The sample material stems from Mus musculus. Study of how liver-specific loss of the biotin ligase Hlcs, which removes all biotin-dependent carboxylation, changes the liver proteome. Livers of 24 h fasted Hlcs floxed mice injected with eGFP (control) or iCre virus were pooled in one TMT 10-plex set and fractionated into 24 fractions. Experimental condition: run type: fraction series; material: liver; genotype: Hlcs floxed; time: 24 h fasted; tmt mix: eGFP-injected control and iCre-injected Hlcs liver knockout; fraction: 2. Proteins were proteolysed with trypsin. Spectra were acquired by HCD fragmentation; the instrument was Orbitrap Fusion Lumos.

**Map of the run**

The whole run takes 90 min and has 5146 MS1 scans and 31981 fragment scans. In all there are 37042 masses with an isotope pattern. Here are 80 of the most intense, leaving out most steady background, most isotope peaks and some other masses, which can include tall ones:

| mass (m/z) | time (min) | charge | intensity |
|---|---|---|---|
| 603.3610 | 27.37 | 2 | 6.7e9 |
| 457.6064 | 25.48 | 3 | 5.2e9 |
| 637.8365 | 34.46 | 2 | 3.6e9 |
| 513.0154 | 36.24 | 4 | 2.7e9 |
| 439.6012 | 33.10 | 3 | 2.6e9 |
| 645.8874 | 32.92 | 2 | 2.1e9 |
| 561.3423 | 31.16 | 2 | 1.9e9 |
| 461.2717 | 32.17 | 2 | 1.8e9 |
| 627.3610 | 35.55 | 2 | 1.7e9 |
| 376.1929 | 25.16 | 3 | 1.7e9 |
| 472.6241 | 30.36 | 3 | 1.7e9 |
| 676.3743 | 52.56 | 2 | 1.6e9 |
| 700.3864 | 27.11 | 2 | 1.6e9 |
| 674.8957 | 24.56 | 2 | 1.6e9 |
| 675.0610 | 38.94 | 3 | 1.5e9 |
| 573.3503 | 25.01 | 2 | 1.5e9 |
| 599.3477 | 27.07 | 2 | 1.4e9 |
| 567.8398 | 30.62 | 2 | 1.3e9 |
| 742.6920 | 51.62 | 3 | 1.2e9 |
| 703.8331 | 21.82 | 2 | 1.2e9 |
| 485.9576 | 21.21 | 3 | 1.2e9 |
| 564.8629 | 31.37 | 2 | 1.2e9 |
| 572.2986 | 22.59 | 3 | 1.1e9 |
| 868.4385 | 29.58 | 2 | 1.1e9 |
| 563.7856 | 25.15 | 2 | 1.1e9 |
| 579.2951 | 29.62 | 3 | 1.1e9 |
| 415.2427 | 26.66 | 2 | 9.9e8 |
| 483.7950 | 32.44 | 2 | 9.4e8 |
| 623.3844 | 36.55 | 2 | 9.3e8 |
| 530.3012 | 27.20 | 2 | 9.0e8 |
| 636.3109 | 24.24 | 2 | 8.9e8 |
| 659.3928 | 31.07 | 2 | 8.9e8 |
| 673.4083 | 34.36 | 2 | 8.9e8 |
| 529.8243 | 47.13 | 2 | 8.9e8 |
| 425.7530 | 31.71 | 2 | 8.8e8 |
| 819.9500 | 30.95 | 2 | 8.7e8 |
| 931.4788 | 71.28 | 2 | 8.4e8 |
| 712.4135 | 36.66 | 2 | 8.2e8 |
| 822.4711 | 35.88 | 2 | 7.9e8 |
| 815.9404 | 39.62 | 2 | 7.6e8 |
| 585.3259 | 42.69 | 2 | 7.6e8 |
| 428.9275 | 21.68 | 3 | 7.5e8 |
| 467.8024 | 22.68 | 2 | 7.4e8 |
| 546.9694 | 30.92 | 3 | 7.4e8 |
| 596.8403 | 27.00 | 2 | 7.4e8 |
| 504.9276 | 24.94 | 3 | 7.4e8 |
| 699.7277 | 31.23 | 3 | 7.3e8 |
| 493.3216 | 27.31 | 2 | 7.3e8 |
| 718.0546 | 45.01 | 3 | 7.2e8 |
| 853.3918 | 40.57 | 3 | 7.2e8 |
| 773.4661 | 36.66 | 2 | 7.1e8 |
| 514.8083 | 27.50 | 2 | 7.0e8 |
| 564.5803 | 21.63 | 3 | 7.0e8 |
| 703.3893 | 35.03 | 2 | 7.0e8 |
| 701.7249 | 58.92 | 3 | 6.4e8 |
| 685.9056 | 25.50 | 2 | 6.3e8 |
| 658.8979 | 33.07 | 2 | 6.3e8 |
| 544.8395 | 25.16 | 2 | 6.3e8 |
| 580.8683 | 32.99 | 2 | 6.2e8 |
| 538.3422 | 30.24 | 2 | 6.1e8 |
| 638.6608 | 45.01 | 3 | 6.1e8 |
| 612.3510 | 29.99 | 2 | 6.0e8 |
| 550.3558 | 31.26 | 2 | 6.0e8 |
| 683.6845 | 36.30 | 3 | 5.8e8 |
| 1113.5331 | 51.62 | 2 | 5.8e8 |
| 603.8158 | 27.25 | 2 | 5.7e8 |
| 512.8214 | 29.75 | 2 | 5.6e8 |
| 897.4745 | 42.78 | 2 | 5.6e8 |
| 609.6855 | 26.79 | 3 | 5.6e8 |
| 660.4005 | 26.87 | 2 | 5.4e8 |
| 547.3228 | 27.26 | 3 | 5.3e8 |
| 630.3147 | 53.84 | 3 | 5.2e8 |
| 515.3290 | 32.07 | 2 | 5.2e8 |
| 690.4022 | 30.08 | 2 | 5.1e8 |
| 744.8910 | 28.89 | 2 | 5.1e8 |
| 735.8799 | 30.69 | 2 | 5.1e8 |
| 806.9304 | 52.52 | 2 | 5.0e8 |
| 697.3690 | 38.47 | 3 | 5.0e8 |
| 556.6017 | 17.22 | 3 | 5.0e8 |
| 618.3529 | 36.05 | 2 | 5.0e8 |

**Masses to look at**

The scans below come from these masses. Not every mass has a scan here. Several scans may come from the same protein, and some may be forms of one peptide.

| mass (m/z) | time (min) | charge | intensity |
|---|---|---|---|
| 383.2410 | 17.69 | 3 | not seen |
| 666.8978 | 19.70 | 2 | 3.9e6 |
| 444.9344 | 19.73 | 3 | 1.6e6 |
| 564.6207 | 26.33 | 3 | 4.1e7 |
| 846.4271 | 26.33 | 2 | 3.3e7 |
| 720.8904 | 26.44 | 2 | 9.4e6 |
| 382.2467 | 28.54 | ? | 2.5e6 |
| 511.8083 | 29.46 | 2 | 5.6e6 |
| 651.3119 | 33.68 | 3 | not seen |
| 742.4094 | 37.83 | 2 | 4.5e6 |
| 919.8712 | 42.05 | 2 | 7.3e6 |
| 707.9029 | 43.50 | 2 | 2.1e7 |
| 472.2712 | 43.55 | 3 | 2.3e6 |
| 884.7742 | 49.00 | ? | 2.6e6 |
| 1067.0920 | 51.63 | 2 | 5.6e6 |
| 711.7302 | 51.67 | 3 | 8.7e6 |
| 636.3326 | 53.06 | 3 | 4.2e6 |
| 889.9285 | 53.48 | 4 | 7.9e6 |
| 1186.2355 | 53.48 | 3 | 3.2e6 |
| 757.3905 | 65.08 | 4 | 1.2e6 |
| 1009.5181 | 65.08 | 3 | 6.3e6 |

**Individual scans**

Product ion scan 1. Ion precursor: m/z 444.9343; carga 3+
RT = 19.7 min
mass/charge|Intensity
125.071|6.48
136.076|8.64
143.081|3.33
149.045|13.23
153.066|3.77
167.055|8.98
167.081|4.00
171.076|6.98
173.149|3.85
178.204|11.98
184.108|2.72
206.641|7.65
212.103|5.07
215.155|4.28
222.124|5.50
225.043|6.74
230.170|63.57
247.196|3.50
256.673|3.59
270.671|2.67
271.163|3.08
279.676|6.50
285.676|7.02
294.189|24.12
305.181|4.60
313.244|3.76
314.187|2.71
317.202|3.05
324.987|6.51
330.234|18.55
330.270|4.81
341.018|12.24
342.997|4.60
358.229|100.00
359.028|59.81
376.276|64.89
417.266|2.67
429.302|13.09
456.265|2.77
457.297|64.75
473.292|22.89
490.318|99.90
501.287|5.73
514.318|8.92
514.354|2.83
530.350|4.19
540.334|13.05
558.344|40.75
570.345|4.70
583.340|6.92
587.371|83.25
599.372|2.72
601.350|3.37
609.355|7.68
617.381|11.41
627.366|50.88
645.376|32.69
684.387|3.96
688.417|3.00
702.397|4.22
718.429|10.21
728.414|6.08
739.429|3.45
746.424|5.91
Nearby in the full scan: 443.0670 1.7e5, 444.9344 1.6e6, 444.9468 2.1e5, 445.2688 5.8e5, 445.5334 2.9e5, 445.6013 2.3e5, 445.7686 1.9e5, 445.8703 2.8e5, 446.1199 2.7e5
Top candidate: (tmt)-QVTSTPNK(tmt)
ID confidence: 99%
Also possible: none
Source protein: Deaminated glutathione amidase (Nit1, Q8VDK1)
Ions assigned: y1 376.276; y2 490.318; y3 587.371; y3++ 294.189; y4 688.417; b1 358.229; b2 457.297; b3 558.344; b4 645.376; b5 746.424; y2-NH3 473.292; y3-NH3 570.345; y3-NH3++ 285.676; b3-H2O 540.334; b4-H2O 627.366; b5-H2O 728.414; a1 330.234; a2 429.302; a3 530.350; a4 617.381; a5 718.429; int(PN-CO) 184.108; int(PN) 212.103; intact tag 230.170

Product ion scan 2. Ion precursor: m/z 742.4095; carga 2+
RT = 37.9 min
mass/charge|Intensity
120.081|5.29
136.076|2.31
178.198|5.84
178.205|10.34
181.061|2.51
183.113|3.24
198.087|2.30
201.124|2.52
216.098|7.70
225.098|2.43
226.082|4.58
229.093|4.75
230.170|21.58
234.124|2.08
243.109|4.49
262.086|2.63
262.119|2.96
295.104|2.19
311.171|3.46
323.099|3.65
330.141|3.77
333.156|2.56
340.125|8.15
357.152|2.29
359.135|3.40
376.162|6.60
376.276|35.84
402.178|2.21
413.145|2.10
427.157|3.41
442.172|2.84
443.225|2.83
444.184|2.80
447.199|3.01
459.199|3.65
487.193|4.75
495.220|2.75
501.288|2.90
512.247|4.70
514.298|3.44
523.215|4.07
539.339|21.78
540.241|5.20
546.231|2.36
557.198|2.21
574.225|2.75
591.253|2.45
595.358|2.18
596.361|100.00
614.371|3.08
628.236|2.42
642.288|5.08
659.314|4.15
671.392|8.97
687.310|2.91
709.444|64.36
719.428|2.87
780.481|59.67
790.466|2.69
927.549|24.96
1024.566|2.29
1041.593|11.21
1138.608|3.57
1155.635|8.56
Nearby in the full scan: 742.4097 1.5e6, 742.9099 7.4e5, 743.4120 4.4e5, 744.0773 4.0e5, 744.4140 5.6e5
Top candidate: LSQNNFALGYK(tmt)
ID confidence: 99%
Also possible: none
Source protein: Non-selective voltage-gated ion channel VDAC3 (Vdac3, Q60931)
Ions assigned: y1 376.276; y2 539.339; y3 596.361; y4 709.444; y5 780.481; y6 927.549; y7 1041.593; y8 1155.635; b2 201.124; b4 443.225; y7-NH3 1024.566; y8-NH3 1138.608; b2-H2O 183.113; b3-H2O 311.171; b5-NH3 540.241; b6-NH3 687.310; int(SQ-H2O) 198.087; int(SQ) 216.098; int(NN) 229.093; int(NF-CO) 234.124; int(QN) 243.109; int(NF) 262.119; int(SQN) 330.141; int(NFA) 333.156; int(QNN) 357.152; int(NNF) 376.162; int(SQNN) 444.184; int(NNFA) 447.199; F immonium 120.081; Y immonium 136.076; intact tag 230.170

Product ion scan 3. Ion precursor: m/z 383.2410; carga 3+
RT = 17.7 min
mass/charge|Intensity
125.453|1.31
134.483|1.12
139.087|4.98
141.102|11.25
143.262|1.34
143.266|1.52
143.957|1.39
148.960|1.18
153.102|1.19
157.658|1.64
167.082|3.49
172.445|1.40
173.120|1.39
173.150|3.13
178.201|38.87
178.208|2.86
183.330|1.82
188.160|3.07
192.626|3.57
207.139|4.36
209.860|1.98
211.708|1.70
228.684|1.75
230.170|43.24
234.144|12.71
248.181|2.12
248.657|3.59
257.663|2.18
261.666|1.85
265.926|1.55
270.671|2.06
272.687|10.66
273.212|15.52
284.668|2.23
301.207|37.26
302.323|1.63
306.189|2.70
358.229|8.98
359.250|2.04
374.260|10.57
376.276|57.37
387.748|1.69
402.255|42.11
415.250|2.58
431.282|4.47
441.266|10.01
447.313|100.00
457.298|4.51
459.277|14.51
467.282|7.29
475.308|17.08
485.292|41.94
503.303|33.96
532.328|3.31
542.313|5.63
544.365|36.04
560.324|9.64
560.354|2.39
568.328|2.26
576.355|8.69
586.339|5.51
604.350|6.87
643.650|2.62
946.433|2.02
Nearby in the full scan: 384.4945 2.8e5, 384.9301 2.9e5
Top candidate: (tmt)-ATTTPAK(tmt)
ID confidence: 99%
Also possible: none
Source protein: Nucleolin (Ncl, P09405)
Ions assigned: y1 376.276; y2 447.313; y3 544.365; y3++ 272.687; b1 301.207; b2 402.255; b3 503.303; b4 604.350; y1-NH3 359.250; y6-H2O++ 415.250; b3-H2O 485.292; b4-H2O 586.339; a1 273.212; a2 374.260; a3 475.308; a4 576.355; intact tag 230.170

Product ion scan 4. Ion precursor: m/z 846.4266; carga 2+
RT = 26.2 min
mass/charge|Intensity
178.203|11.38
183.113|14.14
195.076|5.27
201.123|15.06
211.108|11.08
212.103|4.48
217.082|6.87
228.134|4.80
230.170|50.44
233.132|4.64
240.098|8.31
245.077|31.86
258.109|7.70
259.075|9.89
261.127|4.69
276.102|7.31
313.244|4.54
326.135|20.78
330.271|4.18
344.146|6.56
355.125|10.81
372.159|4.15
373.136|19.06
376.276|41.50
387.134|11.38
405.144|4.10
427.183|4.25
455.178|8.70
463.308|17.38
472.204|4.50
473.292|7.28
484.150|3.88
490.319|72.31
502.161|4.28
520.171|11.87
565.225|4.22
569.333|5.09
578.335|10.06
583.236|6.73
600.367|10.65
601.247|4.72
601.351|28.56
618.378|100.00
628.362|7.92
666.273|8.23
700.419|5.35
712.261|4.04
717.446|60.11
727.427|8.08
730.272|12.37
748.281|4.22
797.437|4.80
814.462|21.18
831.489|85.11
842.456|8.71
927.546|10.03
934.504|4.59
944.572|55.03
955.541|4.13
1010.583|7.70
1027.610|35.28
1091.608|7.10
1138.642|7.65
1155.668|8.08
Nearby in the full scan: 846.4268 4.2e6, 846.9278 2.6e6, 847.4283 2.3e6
Top candidate: EVDEQM(ox)LNVQNK(tmt)
ID confidence: 99%
Also possible: none
Source protein: Tubulin beta-4B chain (Tubb4b, P68372) (or a close relative)
Ions assigned: y1 376.276; y2 490.319; y3 618.378; y4 717.446; y5 831.489; y6 944.572; y7 1091.608; b3 344.146; b5 601.247; b6 748.281; y2-NH3 473.292; y3-H2O 600.367; y3-NH3 601.351; y4-NH3 700.419; y5-NH3 814.462; y6-NH3 927.546; y7-CH4SO 1027.610; y8-CH4SO 1155.668; b2-H2O 211.108; b3-H2O 326.135; b4-H2O 455.178; b5-H2O 583.236; b6-H2O 730.272; a2 201.123; int(DE-CO) 217.082; int(LN) 228.134; int(M(ox)L-CO) 233.132; int(EQ-H2O) 240.098; int(DE) 245.077; int(EQ) 258.109; int(M(ox)L) 261.127; int(QM(ox)) 276.102; int(DEQ-H2O) 355.125; int(DEQ) 373.136; int(EQM(ox)-H2O) 387.134; int(EQM(ox)) 405.144; int(VDEQ) 472.204; int(DEQM(ox)) 520.171; intact tag 230.170

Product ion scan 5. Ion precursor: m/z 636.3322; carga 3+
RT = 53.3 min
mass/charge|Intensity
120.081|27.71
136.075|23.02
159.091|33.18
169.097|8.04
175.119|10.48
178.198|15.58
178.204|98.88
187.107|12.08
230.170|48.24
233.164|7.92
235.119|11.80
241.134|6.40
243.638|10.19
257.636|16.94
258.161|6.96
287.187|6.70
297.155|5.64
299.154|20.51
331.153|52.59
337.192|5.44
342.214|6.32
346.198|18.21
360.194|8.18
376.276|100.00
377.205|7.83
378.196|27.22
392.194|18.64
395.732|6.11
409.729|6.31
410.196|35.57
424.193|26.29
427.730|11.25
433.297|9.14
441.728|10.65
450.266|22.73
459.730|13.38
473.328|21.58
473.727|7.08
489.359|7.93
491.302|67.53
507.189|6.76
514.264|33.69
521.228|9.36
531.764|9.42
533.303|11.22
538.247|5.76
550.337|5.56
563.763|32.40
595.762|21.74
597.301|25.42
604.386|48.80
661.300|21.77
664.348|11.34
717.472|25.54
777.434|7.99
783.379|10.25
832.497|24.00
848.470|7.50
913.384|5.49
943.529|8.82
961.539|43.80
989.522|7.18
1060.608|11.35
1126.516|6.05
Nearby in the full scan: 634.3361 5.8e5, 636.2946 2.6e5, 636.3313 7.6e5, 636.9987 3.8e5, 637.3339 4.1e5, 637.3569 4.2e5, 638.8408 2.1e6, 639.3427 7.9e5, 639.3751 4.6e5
Top candidate: (tmt)-M(ox)HM(ox)WVEDLLDK(tmt)
ID confidence: 99%
Also possible: none
Source protein: Prenylcysteine oxidase 1 (Pcyox1, Q9CQF9)
Ions assigned: y1 376.276; y2 491.302; y3 604.386; y4 717.472; y5 832.497; y6 961.539; y7 1060.608; b1 377.205; b2 514.264; b2++ 257.636; b3 661.300; b3++ 331.153; b4++ 424.193; b5++ 473.727; b6++ 538.247; b7++ 595.762; y6-H2O 943.529; b2-CH4SO 450.266; b3-CH4SO 597.301; b4-CH4SO 783.379; b7-CH4SO 1126.516; W immonium 159.091; intact tag 230.170

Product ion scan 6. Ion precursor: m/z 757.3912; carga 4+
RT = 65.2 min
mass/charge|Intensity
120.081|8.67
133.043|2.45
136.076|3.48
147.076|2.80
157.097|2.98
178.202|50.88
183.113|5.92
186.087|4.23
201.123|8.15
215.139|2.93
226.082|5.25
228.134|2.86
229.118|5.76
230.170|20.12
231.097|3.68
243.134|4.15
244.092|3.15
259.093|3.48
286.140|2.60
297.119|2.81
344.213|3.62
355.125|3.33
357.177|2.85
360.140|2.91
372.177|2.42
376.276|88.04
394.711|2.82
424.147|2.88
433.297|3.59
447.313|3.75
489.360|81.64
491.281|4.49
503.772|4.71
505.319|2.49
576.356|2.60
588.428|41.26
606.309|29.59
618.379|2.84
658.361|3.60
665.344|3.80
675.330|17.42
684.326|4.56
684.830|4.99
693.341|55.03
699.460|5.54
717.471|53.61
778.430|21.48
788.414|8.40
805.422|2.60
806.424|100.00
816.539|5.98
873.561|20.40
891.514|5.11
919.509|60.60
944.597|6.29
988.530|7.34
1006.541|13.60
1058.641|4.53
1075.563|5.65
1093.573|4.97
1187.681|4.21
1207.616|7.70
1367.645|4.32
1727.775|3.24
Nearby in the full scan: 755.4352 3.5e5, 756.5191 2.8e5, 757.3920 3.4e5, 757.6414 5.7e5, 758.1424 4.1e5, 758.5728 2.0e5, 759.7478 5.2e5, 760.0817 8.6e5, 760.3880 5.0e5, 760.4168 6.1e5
Top candidate: (tmt)-NFDSLISSNC(cam)TEELENAGVEVLK(tmt)
ID confidence: 99%
Also possible: none
Source protein: Glutathione reductase, mitochondrial (Gsr, P47791)
Ions assigned: y1 376.276; y2 489.360; y3 588.428; y4 717.471; y5 816.539; y6 873.561; y7 944.597; y8 1058.641; y9 1187.681; b1 344.213; b2 491.281; b3 606.309; b4 693.341; b5 806.424; b6 919.509; b7 1006.541; b8 1093.573; b9 1207.616; b10 1367.645; y4-H2O 699.460; b4-H2O 675.330; b5-H2O 788.414; b7-H2O 988.530; b8-H2O 1075.563; a4 665.344; a5 778.430; a6 891.514; int(GV) 157.097; int(SL-H2O) 183.113; int(NA) 186.087; int(SL) 201.123; int(EL-CO) 215.139; int(EN-H2O) 226.082; int(AGV) 228.134; int(VE) 229.118; int(TE) 231.097; int(EL) 243.134; int(EN) 244.092; int(EE) 259.093; int(GVE) 286.140; int(LEN) 357.177; int(TEE) 360.140; int(EEL) 372.177; F immonium 120.081; C(cam) immonium 133.043; intact tag 230.170

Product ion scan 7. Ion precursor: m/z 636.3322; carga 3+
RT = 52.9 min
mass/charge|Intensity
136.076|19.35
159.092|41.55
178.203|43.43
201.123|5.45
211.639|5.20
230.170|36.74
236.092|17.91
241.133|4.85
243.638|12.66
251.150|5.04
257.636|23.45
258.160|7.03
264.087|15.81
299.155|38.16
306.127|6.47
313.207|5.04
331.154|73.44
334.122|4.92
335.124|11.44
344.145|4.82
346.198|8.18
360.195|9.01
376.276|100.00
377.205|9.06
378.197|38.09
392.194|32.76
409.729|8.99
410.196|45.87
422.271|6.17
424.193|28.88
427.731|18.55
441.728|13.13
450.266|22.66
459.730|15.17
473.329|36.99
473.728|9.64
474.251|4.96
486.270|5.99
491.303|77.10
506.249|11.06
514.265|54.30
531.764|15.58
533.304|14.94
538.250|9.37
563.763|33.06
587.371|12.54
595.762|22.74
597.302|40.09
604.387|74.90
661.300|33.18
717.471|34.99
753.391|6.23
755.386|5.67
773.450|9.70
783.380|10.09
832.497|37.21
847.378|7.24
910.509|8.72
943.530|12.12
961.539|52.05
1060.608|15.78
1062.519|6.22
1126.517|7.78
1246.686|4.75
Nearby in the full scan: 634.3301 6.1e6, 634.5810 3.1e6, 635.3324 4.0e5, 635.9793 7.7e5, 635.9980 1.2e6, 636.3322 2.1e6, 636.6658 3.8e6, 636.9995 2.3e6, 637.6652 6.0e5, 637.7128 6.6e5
Same precursor as scan 5 and at about the same time. Shared peaks include scan 5's b7++, y1, y2, y3, y4, y5, y6 and y7.
Top candidate: (tmt)-M(ox)HM(ox)WVEDLLDK(tmt)
ID confidence: 99%
Also possible: none
Source protein: Prenylcysteine oxidase 1 (Pcyox1, Q9CQF9)
Ions assigned: y1 376.276; y2 491.303; y3 604.387; y4 717.471; y5 832.497; y6 961.539; y7 1060.608; y8 1246.686; b1 377.205; b2 514.265; b2++ 257.636; b3 661.300; b3++ 331.154; b4 847.378; b4++ 424.193; b5++ 473.728; b6++ 538.250; b7++ 595.762; y6-H2O 943.530; b2-CH4SO 450.266; b3-CH4SO 597.302; b4-CH4SO 783.380; b7-CH4SO 1126.517; a2 486.270; int(M(ox)W-CO) 306.127; int(M(ox)W) 334.122; int(VED) 344.145; W immonium 159.092; intact tag 230.170

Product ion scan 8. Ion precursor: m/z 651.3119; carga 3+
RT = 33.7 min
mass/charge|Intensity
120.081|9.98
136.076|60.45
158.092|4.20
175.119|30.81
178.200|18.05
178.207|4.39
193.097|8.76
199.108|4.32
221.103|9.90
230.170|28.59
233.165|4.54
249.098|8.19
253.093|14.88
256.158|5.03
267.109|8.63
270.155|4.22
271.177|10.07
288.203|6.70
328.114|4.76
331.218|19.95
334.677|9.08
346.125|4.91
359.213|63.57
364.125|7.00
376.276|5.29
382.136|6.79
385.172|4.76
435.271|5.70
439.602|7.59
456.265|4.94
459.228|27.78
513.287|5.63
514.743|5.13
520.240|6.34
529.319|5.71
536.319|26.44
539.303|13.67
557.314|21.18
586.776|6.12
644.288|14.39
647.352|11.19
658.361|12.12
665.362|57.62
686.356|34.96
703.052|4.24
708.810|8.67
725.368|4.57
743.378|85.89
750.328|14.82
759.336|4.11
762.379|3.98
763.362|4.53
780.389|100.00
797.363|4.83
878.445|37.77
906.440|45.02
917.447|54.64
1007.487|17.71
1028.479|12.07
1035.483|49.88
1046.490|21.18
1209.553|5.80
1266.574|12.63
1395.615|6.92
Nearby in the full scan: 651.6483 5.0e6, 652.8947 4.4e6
Top candidate: (tmt)-EPTEGYEHDETFLR
ID confidence: 99%
Also possible: none
Source protein: Multifunctional methyltransferase subunit TRM112-like protein (Trmt112, Q9DCG9)
Ions assigned: y1 175.119; y2 288.203; y3 435.271; y4 536.319; y5 665.362; y6 780.389; y7 917.447; y7++ 459.228; y8 1046.490; y9 1209.553; y10 1266.574; y11 1395.615; y13++ 797.363; b1 359.213; b2 456.265; b3 557.314; b4 686.356; b5 743.378; b6 906.440; b7 1035.483; b8++ 586.776; b9++ 644.288; b10++ 708.810; b11++ 759.336; y1-NH3 158.092; y2-NH3 271.177; y5-H2O 647.352; y6-H2O 762.379; y6-NH3 763.362; y8-H2O 1028.479; y8-H2O++ 514.743; b3-H2O 539.303; b5-H2O 725.368; b11-H2O++ 750.328; a1 331.218; a3 529.319; a4 658.361; a6 878.445; a7 1007.487; int(PT) 199.108; int(EH-H2O) 249.098; int(HD) 253.093; int(EH) 267.109; int(DET-H2O) 328.114; int(DET) 346.125; int(EHD-H2O) 364.125; int(EHD) 382.136; int(PTEG) 385.172; F immonium 120.081; Y immonium 136.076; intact tag 230.170

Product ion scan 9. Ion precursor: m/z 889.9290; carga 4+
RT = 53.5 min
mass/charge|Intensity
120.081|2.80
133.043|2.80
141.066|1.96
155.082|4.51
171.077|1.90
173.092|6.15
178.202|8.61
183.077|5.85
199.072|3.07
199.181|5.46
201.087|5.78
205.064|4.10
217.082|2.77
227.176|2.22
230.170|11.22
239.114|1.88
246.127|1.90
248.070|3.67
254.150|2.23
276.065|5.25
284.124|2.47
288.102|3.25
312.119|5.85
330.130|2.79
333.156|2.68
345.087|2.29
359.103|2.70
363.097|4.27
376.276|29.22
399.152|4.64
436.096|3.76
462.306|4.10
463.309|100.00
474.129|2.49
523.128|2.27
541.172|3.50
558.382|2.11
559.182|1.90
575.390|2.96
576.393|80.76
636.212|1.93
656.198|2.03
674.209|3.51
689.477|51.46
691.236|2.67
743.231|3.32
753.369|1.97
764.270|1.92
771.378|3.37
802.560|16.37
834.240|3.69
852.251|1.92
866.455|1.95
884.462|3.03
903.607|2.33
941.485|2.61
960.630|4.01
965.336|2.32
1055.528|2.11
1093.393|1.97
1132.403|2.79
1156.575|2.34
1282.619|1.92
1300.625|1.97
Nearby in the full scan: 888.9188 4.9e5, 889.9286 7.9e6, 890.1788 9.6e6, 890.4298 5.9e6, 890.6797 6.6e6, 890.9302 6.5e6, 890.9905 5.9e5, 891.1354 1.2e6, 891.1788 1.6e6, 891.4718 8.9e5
Top candidate: EAESC(cam)DC(cam)LQGFQLTHSLGGGTGSGM(ox)GTLLISK(tmt)
ID confidence: 85%
Also possible: none
Source protein: Tubulin beta-4B chain (Tubb4b, P68372) (or a close relative)
Ions assigned: y1 376.276; y2 463.309; y3 576.393; y4 689.477; y5 802.560; y6 903.607; y7 960.630; b2 201.087; b3 330.130; b7 852.251; b8 965.336; b9 1093.393; y3-H2O 558.382; b2-H2O 183.077; b3-H2O 312.119; b4-H2O 399.152; b5-H2O 559.182; b6-H2O 674.209; b7-H2O 834.240; b10-H2O 1132.403; a2 173.092; int(ES-H2O) 199.072; int(LL-CO) 199.181; int(GM(ox)) 205.064; int(ES) 217.082; int(LL) 227.176; int(TH) 239.114; int(SC(cam)) 248.070; int(C(cam)D) 276.065; int(QGF) 333.156; int(SC(cam)D-H2O) 345.087; int(SC(cam)D) 363.097; int(C(cam)DC(cam)) 436.096; int(SC(cam)DC(cam)) 523.128; F immonium 120.081; C(cam) immonium 133.043; intact tag 230.170

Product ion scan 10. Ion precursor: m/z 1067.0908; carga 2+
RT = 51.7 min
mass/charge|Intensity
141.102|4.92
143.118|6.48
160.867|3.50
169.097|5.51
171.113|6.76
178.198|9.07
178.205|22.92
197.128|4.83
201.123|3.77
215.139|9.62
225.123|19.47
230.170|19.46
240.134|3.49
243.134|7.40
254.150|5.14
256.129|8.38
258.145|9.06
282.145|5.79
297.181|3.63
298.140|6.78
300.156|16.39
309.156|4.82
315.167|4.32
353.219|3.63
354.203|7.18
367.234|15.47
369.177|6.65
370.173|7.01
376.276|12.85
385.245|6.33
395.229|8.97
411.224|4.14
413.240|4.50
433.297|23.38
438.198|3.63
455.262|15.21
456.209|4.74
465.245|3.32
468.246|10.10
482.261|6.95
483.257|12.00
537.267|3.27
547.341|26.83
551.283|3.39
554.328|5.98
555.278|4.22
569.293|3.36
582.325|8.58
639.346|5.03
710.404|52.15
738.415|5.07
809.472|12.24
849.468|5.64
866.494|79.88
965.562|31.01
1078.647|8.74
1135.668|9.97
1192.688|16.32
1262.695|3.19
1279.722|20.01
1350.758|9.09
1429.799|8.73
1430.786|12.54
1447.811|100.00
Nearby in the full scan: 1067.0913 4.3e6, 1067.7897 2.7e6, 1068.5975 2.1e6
Top candidate: ELGLSSVPASGGLVGVYNGK(tmt)
ID confidence: 99%
Also possible: none
Source protein: Prenylcysteine oxidase 1 (Pcyox1, Q9CQF9)
Ions assigned: y1 376.276; y2 433.297; y3 547.341; y4 710.404; y5 809.472; y6 866.494; y7 965.562; y8 1078.647; y9 1135.668; y10 1192.688; y11 1279.722; y12 1350.758; y13 1447.811; b2 243.134; b3 300.156; b4 413.240; y6-NH3 849.468; y11-NH3 1262.695; y13-H2O 1429.799; y13-NH3 1430.786; b2-H2O 225.123; b3-H2O 282.145; b4-H2O 395.229; b5-H2O 482.261; b6-H2O 569.293; a2 215.139; a4 385.245; int(PA-CO) 141.102; int(LG-CO) 143.118; int(PA) 169.097; int(LG) 171.113; int(VP) 197.128; int(LS) 201.123; int(GLS-H2O) 240.134; int(PAS) 256.129; int(GLS) 258.145; int(SGGL) 315.167; int(PASGG) 370.173; int(PASGGL) 483.257; intact tag 230.170

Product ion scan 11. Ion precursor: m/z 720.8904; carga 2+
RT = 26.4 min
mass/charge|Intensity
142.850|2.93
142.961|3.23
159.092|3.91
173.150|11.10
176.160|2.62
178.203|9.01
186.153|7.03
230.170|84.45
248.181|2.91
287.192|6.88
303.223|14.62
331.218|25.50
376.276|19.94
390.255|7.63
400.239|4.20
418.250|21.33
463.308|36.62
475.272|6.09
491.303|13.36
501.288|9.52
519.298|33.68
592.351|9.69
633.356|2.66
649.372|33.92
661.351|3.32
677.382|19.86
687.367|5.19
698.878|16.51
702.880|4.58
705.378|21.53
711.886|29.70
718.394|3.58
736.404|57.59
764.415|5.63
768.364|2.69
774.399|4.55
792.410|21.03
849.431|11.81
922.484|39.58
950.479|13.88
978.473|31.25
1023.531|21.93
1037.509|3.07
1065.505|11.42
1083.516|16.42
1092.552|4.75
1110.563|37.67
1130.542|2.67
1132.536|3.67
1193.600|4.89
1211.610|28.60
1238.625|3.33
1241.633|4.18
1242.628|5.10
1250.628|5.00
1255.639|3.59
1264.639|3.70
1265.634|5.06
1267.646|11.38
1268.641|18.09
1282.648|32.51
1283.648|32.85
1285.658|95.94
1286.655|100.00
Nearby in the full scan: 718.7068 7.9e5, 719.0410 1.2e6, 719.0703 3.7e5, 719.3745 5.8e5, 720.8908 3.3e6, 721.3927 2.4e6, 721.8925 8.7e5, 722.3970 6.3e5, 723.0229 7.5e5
Top candidate: (tmt)-TSTWSGESK(tmt)
ID confidence: 99%
Also possible: none
Source protein: Nucleolin (Ncl, P09405)
Ions assigned: y1 376.276; y2 463.308; y3 592.351; y4 649.372; y5 736.404; y6 922.484; y7 1023.531; y8 1110.563; b1 331.218; b2 418.250; b3 519.298; b4 705.378; b5 792.410; b6 849.431; b7 978.473; b8 1065.505; y5-H2O 718.394; y8-H2O 1092.552; b2-H2O 400.239; b3-H2O 501.288; b4-H2O 687.367; b5-H2O 774.399; a1 303.223; a2 390.255; a3 491.303; a4 677.382; a5 764.415; a7 950.479; a8 1037.509; precursor-H2O++ 711.886; W immonium 159.092; intact tag 230.170

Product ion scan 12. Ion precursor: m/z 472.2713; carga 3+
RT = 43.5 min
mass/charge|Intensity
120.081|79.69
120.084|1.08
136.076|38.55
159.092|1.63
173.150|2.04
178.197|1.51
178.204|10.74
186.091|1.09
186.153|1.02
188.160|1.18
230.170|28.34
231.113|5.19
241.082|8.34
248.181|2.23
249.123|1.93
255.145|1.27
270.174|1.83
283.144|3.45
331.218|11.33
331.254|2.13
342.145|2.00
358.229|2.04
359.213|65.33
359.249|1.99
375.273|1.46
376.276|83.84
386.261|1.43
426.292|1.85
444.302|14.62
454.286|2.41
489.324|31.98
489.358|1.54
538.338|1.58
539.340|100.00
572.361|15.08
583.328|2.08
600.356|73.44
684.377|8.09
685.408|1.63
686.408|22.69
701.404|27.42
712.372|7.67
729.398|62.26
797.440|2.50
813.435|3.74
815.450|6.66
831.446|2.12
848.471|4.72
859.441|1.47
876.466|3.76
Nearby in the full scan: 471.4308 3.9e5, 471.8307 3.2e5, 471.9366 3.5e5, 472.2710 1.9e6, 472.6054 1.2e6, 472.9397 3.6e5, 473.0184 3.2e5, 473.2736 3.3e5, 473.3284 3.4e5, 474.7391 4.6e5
Top candidate: (tmt)-ELQEFYK(tmt)
ID confidence: 99%
Also possible: none
Source protein: CD9 antigen (Cd9, P40240)
Ions assigned: y1 376.276; y2 539.340; y2++ 270.174; y3 686.408; y4 815.450; b1 359.213; b3 600.356; b4 729.398; b5 876.466; y1-NH3 359.249; y4-H2O 797.440; b2-H2O 454.286; b3-NH3 583.328; b4-NH3 712.372; b5-NH3 859.441; a1 331.218; a2 444.302; a3 572.361; a4 701.404; a5 848.471; F immonium 120.081; Y immonium 136.076; intact tag 230.170

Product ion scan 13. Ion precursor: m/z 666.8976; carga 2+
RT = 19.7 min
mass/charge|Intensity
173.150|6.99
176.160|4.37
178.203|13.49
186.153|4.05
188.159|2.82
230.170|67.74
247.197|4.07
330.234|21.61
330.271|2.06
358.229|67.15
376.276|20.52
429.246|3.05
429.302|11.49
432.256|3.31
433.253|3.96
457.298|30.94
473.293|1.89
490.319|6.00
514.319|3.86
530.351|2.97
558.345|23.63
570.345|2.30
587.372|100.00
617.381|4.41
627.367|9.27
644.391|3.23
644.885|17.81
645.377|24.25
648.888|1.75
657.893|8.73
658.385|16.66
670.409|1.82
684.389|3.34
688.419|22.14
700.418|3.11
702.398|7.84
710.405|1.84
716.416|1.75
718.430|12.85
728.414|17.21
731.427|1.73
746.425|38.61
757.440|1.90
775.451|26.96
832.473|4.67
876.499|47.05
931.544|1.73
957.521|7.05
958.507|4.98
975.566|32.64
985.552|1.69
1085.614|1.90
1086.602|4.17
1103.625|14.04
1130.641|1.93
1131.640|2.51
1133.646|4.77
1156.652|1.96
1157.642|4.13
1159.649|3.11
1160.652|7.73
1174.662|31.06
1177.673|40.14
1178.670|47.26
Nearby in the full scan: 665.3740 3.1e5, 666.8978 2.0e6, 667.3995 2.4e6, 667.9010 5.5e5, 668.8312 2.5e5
Same neutral mass as scan 1, at another charge and at about the same time. Shared peaks include that scan's b2, b3, b4, b5, y1, y2, y3 and y4.
Top candidate: (tmt)-QVTSTPNK(tmt)
ID confidence: 99%
Also possible: none
Source protein: Deaminated glutathione amidase (Nit1, Q8VDK1)
Ions assigned: y1 376.276; y2 490.319; y3 587.372; y4 688.419; y5 775.451; y6 876.499; y7 975.566; b1 358.229; b2 457.298; b3 558.345; b4 645.377; b5 746.425; b7 957.521; y2-NH3 473.293; y3-NH3 570.345; y4-H2O 670.409; y5-H2O 757.440; b4-H2O 627.367; b5-H2O 728.414; a1 330.234; a2 429.302; a3 530.351; a4 617.381; a5 718.430; precursor-H2O++ 657.893; precursor-NH3++ 658.385; intact tag 230.170

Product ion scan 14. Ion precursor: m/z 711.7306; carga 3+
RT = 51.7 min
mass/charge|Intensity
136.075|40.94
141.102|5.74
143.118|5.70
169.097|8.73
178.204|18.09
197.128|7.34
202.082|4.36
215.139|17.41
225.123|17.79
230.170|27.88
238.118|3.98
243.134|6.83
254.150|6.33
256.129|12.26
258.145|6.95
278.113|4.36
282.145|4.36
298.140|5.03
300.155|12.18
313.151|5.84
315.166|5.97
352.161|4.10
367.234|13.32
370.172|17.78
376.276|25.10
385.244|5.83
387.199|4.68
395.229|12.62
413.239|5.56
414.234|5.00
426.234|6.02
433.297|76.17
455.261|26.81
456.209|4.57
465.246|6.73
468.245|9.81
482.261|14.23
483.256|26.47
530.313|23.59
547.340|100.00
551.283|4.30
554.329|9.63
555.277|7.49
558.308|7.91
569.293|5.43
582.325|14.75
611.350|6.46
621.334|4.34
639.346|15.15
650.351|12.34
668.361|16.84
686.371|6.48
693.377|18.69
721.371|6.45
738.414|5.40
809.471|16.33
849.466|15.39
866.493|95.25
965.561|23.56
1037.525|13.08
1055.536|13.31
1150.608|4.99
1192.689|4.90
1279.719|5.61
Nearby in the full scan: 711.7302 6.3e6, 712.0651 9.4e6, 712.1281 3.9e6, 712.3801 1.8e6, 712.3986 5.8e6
The same neutral mass as scan 10, in a different charge state and at about the same time. Recurring here: scan 10's y1, y2, y3, y5, y6, y7, y10 and y11.
Top candidate: ELGLSSVPASGGLVGVYNGK(tmt)
ID confidence: 99%
Also possible: none
Source protein: Prenylcysteine oxidase 1 (Pcyox1, Q9CQF9)
Ions assigned: y1 376.276; y2 433.297; y3 547.340; y5 809.471; y6 866.493; y7 965.561; y10 1192.689; y11 1279.719; b2 243.134; b3 300.155; b4 413.239; b7 686.371; b12 1055.536; y3-NH3 530.313; y4-NH3 693.377; y6-NH3 849.466; b2-H2O 225.123; b3-H2O 282.145; b4-H2O 395.229; b5-H2O 482.261; b6-H2O 569.293; b7-H2O 668.361; b12-H2O 1037.525; b13-H2O 1150.608; a2 215.139; a4 385.244; int(PA-CO) 141.102; int(PA) 169.097; int(VP) 197.128; int(SGG) 202.082; int(PAS-H2O) 238.118; int(PAS) 256.129; int(GLS) 258.145; int(YN) 278.113; int(PASG) 313.151; int(SGGL) 315.166; int(PASGG) 370.172; int(PASGGL) 483.256; Y immonium 136.075; intact tag 230.170

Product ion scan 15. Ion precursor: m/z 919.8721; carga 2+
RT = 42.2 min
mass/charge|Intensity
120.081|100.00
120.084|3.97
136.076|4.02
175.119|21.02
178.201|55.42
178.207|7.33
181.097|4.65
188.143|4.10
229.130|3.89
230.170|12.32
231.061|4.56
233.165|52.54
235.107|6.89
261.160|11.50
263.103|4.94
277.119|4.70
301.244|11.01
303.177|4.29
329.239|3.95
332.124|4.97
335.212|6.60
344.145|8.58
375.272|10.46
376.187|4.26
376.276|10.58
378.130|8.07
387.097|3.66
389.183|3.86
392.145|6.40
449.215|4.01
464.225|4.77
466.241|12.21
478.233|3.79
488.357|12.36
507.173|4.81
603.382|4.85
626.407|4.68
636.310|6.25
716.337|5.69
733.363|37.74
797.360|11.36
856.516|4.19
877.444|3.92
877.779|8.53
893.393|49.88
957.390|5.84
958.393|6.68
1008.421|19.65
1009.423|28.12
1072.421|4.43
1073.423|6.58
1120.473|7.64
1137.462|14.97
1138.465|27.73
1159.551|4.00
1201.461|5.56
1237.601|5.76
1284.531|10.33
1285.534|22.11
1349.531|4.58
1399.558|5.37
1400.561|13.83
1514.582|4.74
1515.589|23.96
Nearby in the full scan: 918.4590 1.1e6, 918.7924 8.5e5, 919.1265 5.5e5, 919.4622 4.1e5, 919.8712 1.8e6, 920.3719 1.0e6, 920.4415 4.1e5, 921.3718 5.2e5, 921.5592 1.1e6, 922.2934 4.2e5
Top candidate: FLDDFEDC(cam)PSM(ox)YQR
ID confidence: 90%
Also possible: none
Source protein: Gamma-glutamylaminecyclotransferase (Ggact, Q923B0)
Ions assigned: y1 175.119; y2 303.177; y3 466.241; y6 797.360; y7 957.390; y8 1072.421; y9 1201.461; b2 261.160; b3 376.187; y3-NH3 449.215; y5-CH4SO 636.310; y6-CH4SO 733.363; y7-CH4SO 893.393; y8-CH4SO 1008.421; y9-CH4SO 1137.462; y10-CH4SO 1284.531; y11-CH4SO 1399.558; y12-CH4SO 1514.582; a2 233.165; int(LDD) 344.145; int(DDF) 378.130; int(DFE) 392.145; int(DDFE) 507.173; F immonium 120.081; Y immonium 136.076; y7 iso1 958.393

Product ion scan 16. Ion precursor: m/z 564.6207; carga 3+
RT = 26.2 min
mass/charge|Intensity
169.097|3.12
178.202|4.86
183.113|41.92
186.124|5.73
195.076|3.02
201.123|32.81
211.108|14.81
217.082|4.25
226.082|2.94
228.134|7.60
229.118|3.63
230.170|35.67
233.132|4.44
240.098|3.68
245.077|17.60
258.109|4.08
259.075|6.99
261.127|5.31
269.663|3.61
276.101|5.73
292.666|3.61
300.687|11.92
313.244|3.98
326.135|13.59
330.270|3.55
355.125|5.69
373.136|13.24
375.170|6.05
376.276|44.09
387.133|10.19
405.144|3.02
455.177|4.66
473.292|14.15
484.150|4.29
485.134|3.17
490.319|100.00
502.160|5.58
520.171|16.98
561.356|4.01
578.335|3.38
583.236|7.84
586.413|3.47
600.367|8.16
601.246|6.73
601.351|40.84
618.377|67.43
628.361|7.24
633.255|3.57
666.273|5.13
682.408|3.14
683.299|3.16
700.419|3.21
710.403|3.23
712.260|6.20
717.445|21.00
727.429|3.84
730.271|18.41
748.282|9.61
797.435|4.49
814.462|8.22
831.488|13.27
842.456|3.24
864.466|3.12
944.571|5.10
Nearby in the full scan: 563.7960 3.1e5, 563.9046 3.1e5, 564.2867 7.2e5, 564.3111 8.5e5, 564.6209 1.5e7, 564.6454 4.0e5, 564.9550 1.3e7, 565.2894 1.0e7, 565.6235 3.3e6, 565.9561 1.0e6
The same neutral mass as scan 4, in a different charge state and at about the same time. Shared peaks include that scan's b5, b6, y1, y2, y3, y4, y5 and y6.
Top candidate: EVDEQM(ox)LNVQNK(tmt)
ID confidence: 99%
Also possible: none
Source protein: Tubulin beta-4B chain (Tubb4b, P68372) (or a close relative)
Ions assigned: y1 376.276; y2 490.319; y3 618.377; y4 717.445; y5 831.488; y6 944.571; b2 229.118; b5 601.246; b6 748.282; y2-NH3 473.292; y3-H2O 600.367; y3-NH3 601.351; y4-NH3 700.419; y5-NH3 814.462; b2-H2O 211.108; b3-H2O 326.135; b4-H2O 455.177; b5-H2O 583.236; b6-H2O 730.271; a2 201.123; int(DE-CO) 217.082; int(LN) 228.134; int(M(ox)L-CO) 233.132; int(EQ-H2O) 240.098; int(DE) 245.077; int(EQ) 258.109; int(M(ox)L) 261.127; int(QM(ox)) 276.101; int(DEQ-H2O) 355.125; int(DEQ) 373.136; int(M(ox)LN) 375.170; int(EQM(ox)-H2O) 387.133; int(EQM(ox)) 405.144; int(DEQM(ox)) 520.171; intact tag 230.170

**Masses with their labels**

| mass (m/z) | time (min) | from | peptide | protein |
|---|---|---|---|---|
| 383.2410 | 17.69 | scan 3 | (tmt)-ATTTPAK(tmt) | Ncl |
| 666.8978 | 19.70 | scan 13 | (tmt)-QVTSTPNK(tmt) | Nit1 |
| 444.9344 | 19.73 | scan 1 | (tmt)-QVTSTPNK(tmt) | Nit1 |
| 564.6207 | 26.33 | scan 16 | EVDEQM(ox)LNVQNK(tmt) | Tubb4b (or a close relative) |
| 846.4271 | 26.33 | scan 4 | EVDEQM(ox)LNVQNK(tmt) | Tubb4b (or a close relative) |
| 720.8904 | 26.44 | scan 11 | (tmt)-TSTWSGESK(tmt) | Ncl |
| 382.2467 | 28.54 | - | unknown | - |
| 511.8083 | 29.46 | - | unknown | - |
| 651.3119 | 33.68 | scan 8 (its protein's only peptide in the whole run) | (tmt)-EPTEGYEHDETFLR | Trmt112 (rests on one peptide) |
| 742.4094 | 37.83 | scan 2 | LSQNNFALGYK(tmt) | Vdac3 |
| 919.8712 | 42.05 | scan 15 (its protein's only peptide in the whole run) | FLDDFEDC(cam)PSM(ox)YQR | Ggact (rests on one peptide) |
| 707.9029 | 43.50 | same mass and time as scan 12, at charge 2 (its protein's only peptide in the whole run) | (tmt)-ELQEFYK(tmt) | Cd9 (rests on one peptide) |
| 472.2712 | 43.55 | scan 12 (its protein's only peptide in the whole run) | (tmt)-ELQEFYK(tmt) | Cd9 (rests on one peptide) |
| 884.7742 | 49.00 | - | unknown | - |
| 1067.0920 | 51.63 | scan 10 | ELGLSSVPASGGLVGVYNGK(tmt) | Pcyox1 |
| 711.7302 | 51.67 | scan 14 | ELGLSSVPASGGLVGVYNGK(tmt) | Pcyox1 |
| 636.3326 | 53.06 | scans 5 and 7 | (tmt)-M(ox)HM(ox)WVEDLLDK(tmt) | Pcyox1 |
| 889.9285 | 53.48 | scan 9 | EAESC(cam)DC(cam)LQGFQLTHSLGGGTGSGM(ox)GTLLISK(tmt) | Tubb4b (or a close relative) |
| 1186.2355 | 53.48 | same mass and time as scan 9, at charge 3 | EAESC(cam)DC(cam)LQGFQLTHSLGGGTGSGM(ox)GTLLISK(tmt) | Tubb4b (or a close relative) |
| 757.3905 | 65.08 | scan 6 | (tmt)-NFDSLISSNC(cam)TEELENAGVEVLK(tmt) | Gsr |
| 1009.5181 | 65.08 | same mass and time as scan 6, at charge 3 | (tmt)-NFDSLISSNC(cam)TEELENAGVEVLK(tmt) | Gsr |

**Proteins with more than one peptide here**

- Scans 3 and 11: 2 peptides of Nucleolin (Ncl, P09405). These scans cover residues 56-62 and 479-487 of its 707 residues.
- Scans 4, 9 and 16: 2 peptides of Tubulin beta-4B chain (Tubb4b, P68372). These scans cover residues 123-154 and 325-336 of its 445 residues. Each could also come from a close relative.
- Scans 5, 7, 10 and 14: 2 peptides of Prenylcysteine oxidase 1 (Pcyox1, Q9CQF9). These scans cover residues 105-124 and 152-162 of its 505 residues.